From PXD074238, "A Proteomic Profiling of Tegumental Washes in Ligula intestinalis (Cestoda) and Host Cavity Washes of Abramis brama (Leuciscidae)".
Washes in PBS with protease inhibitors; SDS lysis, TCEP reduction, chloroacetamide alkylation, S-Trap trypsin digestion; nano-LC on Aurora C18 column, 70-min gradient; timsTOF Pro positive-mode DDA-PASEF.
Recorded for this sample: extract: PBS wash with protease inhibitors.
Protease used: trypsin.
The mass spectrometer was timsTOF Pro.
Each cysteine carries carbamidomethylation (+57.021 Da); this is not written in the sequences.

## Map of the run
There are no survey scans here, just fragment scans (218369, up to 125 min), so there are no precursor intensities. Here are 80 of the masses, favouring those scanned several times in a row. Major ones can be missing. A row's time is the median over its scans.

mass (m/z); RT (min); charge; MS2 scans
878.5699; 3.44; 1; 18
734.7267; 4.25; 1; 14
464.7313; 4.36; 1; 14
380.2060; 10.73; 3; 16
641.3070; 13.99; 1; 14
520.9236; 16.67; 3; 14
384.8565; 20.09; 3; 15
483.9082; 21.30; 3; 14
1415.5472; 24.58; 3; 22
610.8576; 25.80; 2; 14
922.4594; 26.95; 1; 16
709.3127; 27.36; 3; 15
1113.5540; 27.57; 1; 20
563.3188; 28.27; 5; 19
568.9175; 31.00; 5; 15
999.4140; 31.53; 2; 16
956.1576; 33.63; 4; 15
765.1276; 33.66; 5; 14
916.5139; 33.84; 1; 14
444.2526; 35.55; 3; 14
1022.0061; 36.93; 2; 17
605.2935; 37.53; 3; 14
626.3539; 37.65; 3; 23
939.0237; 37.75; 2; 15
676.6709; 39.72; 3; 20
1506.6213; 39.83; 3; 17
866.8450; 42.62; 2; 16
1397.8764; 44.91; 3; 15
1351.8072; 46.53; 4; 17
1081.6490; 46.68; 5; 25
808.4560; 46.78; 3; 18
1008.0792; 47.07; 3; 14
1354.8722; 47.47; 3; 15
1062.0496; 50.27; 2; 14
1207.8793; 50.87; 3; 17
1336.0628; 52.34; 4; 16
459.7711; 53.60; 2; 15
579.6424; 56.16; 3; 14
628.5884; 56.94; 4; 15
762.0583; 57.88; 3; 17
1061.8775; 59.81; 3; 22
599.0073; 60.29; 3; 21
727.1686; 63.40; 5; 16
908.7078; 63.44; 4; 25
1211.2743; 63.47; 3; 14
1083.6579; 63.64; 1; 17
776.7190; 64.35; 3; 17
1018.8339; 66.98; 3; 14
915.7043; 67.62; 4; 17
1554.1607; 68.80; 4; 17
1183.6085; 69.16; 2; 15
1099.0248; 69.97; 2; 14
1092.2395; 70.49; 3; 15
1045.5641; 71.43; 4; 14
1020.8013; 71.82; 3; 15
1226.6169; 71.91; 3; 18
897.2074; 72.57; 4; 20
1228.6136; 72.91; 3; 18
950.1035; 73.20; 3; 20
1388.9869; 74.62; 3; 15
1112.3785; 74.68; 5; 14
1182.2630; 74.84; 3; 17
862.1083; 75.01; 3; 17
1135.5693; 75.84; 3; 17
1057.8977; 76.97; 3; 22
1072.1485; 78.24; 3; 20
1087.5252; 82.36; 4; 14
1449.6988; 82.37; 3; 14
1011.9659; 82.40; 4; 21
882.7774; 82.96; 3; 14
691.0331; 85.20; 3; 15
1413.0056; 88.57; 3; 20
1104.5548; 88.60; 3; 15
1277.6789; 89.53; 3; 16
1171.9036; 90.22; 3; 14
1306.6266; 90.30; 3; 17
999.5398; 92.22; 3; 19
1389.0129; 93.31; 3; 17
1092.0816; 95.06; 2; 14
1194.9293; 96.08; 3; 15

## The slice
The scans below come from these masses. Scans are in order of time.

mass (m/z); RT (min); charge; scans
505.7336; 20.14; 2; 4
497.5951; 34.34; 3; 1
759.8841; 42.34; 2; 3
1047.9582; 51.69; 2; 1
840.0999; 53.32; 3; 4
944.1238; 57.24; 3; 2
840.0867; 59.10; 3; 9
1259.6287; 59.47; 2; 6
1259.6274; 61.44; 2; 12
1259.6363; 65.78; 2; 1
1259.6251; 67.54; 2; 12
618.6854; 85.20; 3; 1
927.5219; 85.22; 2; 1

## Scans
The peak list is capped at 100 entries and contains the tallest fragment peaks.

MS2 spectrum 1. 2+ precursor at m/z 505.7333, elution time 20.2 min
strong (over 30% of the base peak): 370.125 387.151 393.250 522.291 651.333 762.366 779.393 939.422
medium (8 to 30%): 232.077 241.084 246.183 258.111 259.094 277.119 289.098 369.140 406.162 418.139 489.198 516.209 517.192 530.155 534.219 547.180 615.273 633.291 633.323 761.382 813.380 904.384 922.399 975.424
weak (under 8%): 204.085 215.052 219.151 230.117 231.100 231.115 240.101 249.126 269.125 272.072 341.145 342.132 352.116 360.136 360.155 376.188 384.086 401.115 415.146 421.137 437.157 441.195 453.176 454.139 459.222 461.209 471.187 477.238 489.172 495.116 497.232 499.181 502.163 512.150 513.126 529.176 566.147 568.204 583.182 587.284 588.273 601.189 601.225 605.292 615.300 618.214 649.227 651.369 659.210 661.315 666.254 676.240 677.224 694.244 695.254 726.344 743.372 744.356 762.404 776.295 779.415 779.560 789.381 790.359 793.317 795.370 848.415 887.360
Leading candidate: ACQEEFVK [99%]
What each peak is:
m/z 246.183: y2
m/z 393.250: y3
m/z 522.291: y4
m/z 651.333: y5
m/z 779.393: y6
m/z 939.422: y7
m/z 232.077: b2
m/z 360.136: b3
m/z 489.172: b4
m/z 618.214: b5
m/z 633.323: y5-H2O
m/z 761.382: y6-H2O
m/z 762.366: y6-NH3
m/z 922.399: y7-NH3
m/z 461.209: y7-H2O^2
m/z 601.189: b5-NH3
m/z 249.126: int. EF-CO
m/z 259.094: int. EE
m/z 277.119: int. EF
m/z 289.098: int. CQ
m/z 369.140: int. QEE-H2O
m/z 376.188: int. EFV
m/z 387.151: int. QEE
m/z 406.162: int. EEF
m/z 418.139: int. CQE
m/z 534.219: int. QEEF
m/z 547.180: int. CQEE

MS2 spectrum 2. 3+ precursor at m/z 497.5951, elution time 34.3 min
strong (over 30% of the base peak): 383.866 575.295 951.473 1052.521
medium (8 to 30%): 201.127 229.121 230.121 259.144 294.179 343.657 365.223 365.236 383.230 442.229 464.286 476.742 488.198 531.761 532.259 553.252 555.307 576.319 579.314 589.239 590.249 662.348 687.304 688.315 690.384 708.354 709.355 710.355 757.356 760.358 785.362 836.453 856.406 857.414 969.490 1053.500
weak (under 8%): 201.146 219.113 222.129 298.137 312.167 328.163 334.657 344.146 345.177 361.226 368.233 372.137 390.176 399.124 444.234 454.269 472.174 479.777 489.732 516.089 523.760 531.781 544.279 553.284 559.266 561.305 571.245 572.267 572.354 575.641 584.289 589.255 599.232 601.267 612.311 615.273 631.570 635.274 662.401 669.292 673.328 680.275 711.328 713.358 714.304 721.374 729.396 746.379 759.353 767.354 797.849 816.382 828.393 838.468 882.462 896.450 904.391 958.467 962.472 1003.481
Leading candidate: EVIPTDKEDVAFK [99%]
What each peak is:
m/z 294.179: y2
m/z 365.223: y3
m/z 464.286: y4
m/z 579.314: y5
m/z 708.354: y6
m/z 836.453: y7
m/z 951.473: y8
m/z 1052.521: y9
m/z 575.295: y10^2
m/z 383.866: y10^3
m/z 229.121: b2
m/z 561.305: y5-H2O
m/z 201.127: a2
m/z 344.146: int. EDV
m/z 345.177: int. TDK
m/z 442.229: int. PTDK
m/z 488.198: int. DKED

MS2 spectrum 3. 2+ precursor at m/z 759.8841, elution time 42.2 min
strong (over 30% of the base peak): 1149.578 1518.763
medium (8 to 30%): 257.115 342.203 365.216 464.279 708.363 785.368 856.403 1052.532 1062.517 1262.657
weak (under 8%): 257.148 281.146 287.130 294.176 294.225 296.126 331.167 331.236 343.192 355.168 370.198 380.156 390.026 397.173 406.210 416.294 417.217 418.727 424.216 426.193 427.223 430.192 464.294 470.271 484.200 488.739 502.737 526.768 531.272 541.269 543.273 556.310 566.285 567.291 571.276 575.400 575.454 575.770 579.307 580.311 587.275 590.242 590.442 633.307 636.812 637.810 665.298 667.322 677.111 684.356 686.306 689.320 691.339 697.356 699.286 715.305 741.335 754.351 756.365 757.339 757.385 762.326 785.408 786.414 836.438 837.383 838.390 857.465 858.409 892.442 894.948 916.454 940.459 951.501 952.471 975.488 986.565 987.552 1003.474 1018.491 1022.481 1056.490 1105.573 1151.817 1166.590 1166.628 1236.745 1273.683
Compared with scan 2, the neutral mass is about 27.99 Da heavier. Shared peaks include scan 2's y2, y3, y4, y5, y6, y7 and y9. Shifted by that mass: scan 2's b2 to 257.115.
Leading candidate: (fo)-EVIPTDKEDVAFK [85%]
What each peak is:
m/z 294.176: y2
m/z 365.216: y3
m/z 464.294: y4
m/z 579.307: y5
m/z 708.363: y6
m/z 836.438: y7
m/z 418.727: y7^2
m/z 1052.532: y9
m/z 526.768: y9^2
m/z 1149.578: y10
m/z 1262.657: y11
m/z 257.115: b2
m/z 370.198: b3
m/z 406.210: b7^2
m/z 940.459: b8
m/z 691.339: y6-NH3
m/z 566.285: y10-H2O^2
m/z 342.203: a3
m/z 1518.763: prec

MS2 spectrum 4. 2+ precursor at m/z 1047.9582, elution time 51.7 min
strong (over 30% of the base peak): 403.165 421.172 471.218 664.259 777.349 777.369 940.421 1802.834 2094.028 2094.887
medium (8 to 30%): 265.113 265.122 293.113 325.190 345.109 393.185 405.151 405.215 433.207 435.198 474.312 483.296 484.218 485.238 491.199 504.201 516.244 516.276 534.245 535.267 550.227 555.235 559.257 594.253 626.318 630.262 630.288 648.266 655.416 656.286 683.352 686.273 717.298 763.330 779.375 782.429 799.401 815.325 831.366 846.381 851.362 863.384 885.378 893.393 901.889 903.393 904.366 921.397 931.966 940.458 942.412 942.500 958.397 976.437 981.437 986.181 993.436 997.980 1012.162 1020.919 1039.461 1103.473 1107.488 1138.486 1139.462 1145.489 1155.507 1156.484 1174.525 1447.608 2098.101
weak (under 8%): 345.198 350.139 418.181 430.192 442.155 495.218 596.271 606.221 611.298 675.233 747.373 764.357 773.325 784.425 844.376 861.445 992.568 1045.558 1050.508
Leading candidate: EYQLNDSAAYYLNDMER [99%]
What each peak is:
m/z 435.198: y3
m/z 550.227: y4
m/z 664.259: y5
m/z 777.349: y6
m/z 940.421: y7
m/z 1103.473: y8
m/z 1174.525: y9
m/z 1447.608: y12
m/z 1802.834: y15
m/z 901.889: y15^2
m/z 293.113: b2
m/z 421.172: b3
m/z 763.330: b6
m/z 921.397: b8
m/z 1155.507: b10
m/z 418.181: y3-NH3
m/z 893.393: y15-NH3^2
m/z 403.165: b3-H2O
m/z 516.244: b4-H2O
m/z 630.288: b5-H2O
m/z 903.393: b8-H2O
m/z 904.366: b8-NH3
m/z 1138.486: b10-NH3
m/z 265.122: a2
m/z 1039.461: prec-NH3^2
m/z 405.215: int. YQL
m/z 430.192: int. LNDS
m/z 471.218: int. QLND

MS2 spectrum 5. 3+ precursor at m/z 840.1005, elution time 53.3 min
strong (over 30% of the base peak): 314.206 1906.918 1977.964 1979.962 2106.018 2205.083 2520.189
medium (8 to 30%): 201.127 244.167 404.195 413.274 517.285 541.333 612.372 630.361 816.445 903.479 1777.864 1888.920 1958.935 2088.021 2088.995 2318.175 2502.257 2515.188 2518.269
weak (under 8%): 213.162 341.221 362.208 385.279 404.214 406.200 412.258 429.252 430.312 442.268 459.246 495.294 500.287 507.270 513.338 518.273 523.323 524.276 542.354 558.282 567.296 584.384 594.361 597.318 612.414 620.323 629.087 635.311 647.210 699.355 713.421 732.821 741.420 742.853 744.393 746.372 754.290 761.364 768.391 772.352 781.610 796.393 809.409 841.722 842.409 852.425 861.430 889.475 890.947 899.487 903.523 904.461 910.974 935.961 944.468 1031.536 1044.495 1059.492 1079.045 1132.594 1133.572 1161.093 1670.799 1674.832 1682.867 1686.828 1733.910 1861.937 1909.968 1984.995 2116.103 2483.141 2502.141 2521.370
Leading candidate: no reliable match

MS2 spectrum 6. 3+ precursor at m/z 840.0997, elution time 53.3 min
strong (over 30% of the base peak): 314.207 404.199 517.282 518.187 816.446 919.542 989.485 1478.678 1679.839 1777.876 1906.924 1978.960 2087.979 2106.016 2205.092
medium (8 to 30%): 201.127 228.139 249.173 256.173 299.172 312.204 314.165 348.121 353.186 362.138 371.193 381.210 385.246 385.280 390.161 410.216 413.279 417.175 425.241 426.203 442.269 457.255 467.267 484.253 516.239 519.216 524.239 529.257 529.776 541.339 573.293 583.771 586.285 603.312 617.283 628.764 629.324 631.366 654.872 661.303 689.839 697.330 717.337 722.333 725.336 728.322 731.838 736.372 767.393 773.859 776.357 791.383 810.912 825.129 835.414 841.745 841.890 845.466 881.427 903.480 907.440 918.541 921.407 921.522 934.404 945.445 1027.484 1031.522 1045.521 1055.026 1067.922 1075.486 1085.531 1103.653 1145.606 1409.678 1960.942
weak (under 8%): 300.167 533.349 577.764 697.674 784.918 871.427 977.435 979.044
Leading candidate: SLLVQAEGTE(me)KTETNSWLLCPK [10%]; else SLLVQAEGTEKTE(me)TNSWLLCPK [10%]; else SLLVQAE(me)GTEKTETNSWLLCPK [5%]
Localization is not certain.
What each peak is (best match):
m/z 404.199: y3
m/z 517.282: y4
m/z 816.446: y6
m/z 903.480: y7
m/z 1777.876: y15
m/z 1906.924: y16
m/z 989.485: y17^2
m/z 2106.016: y18
m/z 2205.092: y19
m/z 201.127: b2
m/z 314.207: b3
m/z 413.279: b4
m/z 541.339: b5
m/z 945.445: y16-NH3^2
m/z 1960.942: y17-NH3
m/z 2087.979: y18-H2O
m/z 385.280: a4
m/z 299.172: int. VQA

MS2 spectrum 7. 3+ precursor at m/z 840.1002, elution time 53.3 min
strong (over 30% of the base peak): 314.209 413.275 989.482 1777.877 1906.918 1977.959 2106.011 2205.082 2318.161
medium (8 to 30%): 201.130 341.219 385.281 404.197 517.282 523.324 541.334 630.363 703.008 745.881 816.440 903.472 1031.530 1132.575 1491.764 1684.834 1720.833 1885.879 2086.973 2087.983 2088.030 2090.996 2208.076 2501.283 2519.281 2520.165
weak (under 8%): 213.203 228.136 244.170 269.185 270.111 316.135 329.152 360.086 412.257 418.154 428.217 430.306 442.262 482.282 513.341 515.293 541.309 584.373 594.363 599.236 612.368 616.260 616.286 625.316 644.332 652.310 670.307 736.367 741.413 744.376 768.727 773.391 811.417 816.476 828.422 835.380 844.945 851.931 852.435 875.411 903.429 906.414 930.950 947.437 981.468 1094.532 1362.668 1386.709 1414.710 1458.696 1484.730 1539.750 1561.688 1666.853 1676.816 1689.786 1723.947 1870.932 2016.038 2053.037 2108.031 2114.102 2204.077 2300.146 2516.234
Leading candidate: none found

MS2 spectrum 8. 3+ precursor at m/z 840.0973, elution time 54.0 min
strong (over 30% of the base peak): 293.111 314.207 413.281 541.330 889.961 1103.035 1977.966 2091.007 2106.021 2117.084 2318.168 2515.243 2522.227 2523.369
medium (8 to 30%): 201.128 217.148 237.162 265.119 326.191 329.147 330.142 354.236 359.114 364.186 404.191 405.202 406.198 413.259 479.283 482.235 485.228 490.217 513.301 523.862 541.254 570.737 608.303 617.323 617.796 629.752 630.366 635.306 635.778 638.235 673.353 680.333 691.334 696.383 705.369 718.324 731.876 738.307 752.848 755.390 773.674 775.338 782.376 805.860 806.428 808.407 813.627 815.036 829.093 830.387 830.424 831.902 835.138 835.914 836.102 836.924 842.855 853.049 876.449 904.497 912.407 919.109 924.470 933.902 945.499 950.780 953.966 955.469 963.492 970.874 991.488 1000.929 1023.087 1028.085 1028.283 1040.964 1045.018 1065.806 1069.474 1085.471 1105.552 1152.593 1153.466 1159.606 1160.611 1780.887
Leading candidate: not identified

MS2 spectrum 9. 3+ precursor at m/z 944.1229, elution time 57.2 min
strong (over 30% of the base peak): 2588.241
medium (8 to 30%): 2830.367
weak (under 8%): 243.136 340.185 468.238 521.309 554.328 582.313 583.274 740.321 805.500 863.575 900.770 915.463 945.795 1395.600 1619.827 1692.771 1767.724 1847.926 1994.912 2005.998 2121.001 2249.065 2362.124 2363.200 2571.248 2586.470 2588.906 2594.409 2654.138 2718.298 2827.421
Leading candidate: IEPELQDSAQVSSHDSSTN(deam)GLINFLK [60%]; else IEPELQDSAQ(deam)VSSHDSSTNGLINFLK [25%]
Localization is not certain.
What each peak is (best match):
m/z 521.309: y4
m/z 1847.926: y17
m/z 2005.998: y19
m/z 2121.001: y20
m/z 2249.065: y21
m/z 2362.124: y22
m/z 2588.241: y24
m/z 243.136: b2
m/z 340.185: b3
m/z 582.313: b5
m/z 915.463: y17-H2O^2
m/z 2571.248: y24-NH3
m/z 2830.367: prec
m/z 583.274: int. PELQD

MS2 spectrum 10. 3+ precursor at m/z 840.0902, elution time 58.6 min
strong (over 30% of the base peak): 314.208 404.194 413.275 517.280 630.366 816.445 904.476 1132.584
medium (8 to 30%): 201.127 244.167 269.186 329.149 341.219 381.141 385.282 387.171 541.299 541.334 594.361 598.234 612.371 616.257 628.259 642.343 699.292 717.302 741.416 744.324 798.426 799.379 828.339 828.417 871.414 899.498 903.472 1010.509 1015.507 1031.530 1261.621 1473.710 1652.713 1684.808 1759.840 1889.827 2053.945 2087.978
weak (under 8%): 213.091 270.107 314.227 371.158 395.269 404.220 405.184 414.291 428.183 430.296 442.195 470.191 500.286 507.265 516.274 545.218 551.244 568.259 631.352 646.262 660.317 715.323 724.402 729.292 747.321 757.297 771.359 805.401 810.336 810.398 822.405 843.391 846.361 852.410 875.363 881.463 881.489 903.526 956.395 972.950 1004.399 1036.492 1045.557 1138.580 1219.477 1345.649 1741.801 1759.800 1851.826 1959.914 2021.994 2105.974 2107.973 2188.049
Leading candidate: unassigned

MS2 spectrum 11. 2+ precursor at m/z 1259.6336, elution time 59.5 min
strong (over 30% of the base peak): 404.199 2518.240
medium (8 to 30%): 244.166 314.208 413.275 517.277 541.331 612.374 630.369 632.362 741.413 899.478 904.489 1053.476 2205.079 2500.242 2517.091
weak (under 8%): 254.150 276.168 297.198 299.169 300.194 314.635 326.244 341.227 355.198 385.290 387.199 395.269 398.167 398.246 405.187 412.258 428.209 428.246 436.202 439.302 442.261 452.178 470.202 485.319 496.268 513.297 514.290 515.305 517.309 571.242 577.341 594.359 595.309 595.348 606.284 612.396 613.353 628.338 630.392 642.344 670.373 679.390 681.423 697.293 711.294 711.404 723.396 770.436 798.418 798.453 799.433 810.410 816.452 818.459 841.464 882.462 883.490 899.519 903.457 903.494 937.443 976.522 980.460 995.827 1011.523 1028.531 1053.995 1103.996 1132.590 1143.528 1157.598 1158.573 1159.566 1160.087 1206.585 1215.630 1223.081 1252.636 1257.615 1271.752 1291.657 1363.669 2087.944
Leading candidate: SLLVQAEGTEKTE(me)TNSWLLCPK [55%]; else SLLVQAEGTEK(me)TETNSWLLCPK [20%]
Localization is not certain.
What each peak is (best match):
m/z 244.166: y2
m/z 404.199: y3
m/z 517.277: y4
m/z 630.369: y5
m/z 816.452: y6
m/z 810.410: y13^2
m/z 2205.079: y19
m/z 1159.566: y20^2
m/z 314.208: b3
m/z 413.275: b4
m/z 541.331: b5
m/z 612.374: b6
m/z 741.413: b7
m/z 899.478: b9
m/z 1028.531: b10
m/z 980.460: y17-H2O^2
m/z 395.269: b4-H2O
m/z 594.359: b6-H2O
m/z 595.348: b6-NH3
m/z 723.396: b7-H2O
m/z 882.462: b9-NH3
m/z 299.169: int. VQA
m/z 326.244: int. LLV
m/z 412.258: int. LVQA

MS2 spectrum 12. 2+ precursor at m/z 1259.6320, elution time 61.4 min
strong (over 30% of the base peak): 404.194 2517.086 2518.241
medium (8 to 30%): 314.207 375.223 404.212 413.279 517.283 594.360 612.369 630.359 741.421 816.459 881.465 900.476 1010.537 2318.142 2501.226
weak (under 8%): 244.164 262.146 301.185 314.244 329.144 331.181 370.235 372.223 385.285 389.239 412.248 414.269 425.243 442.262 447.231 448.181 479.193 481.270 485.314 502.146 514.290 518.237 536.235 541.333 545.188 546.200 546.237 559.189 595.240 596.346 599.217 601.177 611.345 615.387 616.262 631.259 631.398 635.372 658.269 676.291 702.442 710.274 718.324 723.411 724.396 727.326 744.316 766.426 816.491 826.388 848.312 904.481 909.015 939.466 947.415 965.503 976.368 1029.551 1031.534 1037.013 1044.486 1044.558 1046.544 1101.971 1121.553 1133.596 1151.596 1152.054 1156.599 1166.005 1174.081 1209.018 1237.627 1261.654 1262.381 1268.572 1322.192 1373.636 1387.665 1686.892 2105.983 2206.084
Leading candidate: SLLVQAEGTEKTE(me)TNSWLLCPK [30%]; else SLLVQAEGTE(me)KTETNSWLLCPK [10%]
Localization is not certain.
What each peak is (best match):
m/z 244.164: y2
m/z 404.194: y3
m/z 517.283: y4
m/z 630.359: y5
m/z 816.459: y6
m/z 2105.983: y18
m/z 2318.142: y20
m/z 314.207: b3
m/z 413.279: b4
m/z 541.333: b5
m/z 612.369: b6
m/z 741.421: b7
m/z 1156.599: b11
m/z 594.360: b6-H2O
m/z 723.411: b7-H2O
m/z 724.396: b7-NH3
m/z 881.465: b9-H2O
m/z 329.144: int. QAE

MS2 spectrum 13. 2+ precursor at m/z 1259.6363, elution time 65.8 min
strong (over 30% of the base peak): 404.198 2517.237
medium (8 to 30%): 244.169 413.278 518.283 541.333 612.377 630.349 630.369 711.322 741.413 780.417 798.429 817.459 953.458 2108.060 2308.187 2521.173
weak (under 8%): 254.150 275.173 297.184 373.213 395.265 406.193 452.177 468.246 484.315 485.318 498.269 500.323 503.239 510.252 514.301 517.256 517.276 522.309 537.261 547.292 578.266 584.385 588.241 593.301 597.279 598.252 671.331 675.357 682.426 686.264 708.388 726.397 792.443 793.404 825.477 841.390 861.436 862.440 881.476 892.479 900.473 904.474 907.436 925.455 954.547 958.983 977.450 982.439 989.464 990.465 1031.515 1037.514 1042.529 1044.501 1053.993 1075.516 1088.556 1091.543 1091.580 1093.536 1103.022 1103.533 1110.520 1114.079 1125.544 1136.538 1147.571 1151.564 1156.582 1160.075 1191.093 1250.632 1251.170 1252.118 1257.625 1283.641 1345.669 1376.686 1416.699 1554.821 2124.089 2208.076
Leading candidate: SLLVQAEGTE(me)KTETNSWLLCPK [25%]; else SLLVQAEGTEKTE(me)TNSWLLCPK [10%]
Localization is not certain.
What each peak is (best match):
m/z 244.169: y2
m/z 404.198: y3
m/z 517.276: y4
m/z 630.369: y5
m/z 989.464: y17^2
m/z 413.278: b4
m/z 541.333: b5
m/z 612.377: b6
m/z 741.413: b7
m/z 798.429: b8
m/z 1042.529: b10
m/z 1044.501: y18-H2O^2
m/z 395.265: b4-H2O
m/z 780.417: b8-H2O
m/z 881.476: b9-H2O
m/z 1250.632: prec-H2O^2

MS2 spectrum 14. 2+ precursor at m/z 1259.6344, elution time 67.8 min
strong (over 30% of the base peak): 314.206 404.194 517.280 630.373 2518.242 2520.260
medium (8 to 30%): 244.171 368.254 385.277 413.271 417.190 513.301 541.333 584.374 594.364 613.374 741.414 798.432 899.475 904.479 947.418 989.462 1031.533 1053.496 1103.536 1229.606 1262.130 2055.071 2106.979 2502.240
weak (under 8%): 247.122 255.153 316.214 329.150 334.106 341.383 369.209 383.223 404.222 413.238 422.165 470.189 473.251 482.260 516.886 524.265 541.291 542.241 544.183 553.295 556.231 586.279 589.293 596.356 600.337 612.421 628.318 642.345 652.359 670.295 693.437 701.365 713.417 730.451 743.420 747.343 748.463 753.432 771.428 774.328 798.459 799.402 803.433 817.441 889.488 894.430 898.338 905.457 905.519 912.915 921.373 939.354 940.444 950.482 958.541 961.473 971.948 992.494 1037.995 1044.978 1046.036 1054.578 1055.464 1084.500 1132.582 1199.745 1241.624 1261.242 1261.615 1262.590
Leading candidate: unassigned

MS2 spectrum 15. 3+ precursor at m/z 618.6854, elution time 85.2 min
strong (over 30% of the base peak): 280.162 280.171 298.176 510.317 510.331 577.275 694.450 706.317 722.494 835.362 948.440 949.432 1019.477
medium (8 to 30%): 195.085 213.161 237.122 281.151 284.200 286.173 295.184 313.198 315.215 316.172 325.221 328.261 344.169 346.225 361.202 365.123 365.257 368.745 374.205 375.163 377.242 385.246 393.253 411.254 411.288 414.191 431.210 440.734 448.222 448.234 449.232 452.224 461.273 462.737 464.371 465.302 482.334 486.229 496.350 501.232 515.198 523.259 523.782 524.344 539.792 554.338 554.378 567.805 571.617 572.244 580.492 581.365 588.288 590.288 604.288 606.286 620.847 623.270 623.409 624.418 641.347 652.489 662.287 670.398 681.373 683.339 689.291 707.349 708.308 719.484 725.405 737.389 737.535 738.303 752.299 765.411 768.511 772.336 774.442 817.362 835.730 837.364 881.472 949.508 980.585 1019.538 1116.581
Leading candidate: LVLPSLLVALEEESWR [99%]
What each peak is:
m/z 361.202: y2
m/z 448.234: y3
m/z 577.275: y4
m/z 706.317: y5
m/z 835.362: y6
m/z 948.440: y7
m/z 1019.477: y8
m/z 213.161: b2
m/z 510.331: b5
m/z 623.409: b6
m/z 344.169: y2-NH3
m/z 431.210: y3-NH3
m/z 689.291: y5-NH3
m/z 817.362: y6-H2O
m/z 501.232: y8-H2O^2
m/z 482.334: a5
m/z 284.200: int. LVA
m/z 298.176: int. LPS
m/z 581.365: int. PSLLVA

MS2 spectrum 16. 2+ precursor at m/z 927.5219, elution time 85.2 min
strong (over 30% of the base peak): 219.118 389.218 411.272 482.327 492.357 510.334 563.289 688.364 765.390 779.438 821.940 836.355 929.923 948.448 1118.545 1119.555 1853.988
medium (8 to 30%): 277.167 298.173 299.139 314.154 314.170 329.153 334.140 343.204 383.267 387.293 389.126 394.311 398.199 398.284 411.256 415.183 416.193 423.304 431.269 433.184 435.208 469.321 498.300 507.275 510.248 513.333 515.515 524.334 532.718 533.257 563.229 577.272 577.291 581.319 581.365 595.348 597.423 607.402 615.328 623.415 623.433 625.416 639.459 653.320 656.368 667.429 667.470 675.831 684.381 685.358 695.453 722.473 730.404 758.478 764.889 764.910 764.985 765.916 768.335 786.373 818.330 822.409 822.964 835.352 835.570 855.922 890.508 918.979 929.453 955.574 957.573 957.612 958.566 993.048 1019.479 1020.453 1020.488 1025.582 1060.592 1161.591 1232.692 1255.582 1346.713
The same neutral mass as scan 15, at another charge and at about the same time. The peaks in common include scan 15's b5, b6, y4, y6, y7 and y8.
Leading candidate: LVLPSLLVALEEESWR [99%]
What each peak is:
m/z 577.272: y4
m/z 835.352: y6
m/z 948.448: y7
m/z 1019.479: y8
m/z 510.248: y8^2
m/z 1118.545: y9
m/z 764.910: y13^2
m/z 423.304: b4
m/z 510.334: b5
m/z 623.415: b6
m/z 835.570: b8
m/z 818.330: y6-NH3
m/z 1020.488: y8 isotope
m/z 1119.555: y9 isotope

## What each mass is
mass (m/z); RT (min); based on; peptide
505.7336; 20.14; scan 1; ACQEEFVK
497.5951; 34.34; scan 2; EVIPTDKEDVAFK
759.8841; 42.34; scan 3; (fo)-EVIPTDKEDVAFK
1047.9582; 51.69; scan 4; EYQLNDSAAYYLNDMER
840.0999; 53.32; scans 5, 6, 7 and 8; SLLVQAEGTE(me)KTETNSWLLCPK (only a guess)
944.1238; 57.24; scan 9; IEPELQDSAQVSSHDSSTN(deam)GLINFLK (site uncertain)
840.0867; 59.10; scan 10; no label
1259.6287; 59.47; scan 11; SLLVQAEGTEKTE(me)TNSWLLCPK (uncertain)
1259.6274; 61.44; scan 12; SLLVQAEGTEKTE(me)TNSWLLCPK (only a guess)
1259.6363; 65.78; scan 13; SLLVQAEGTE(me)KTETNSWLLCPK (only a guess)
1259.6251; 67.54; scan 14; no label
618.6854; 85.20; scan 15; LVLPSLLVALEEESWR
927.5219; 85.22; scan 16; LVLPSLLVALEEESWR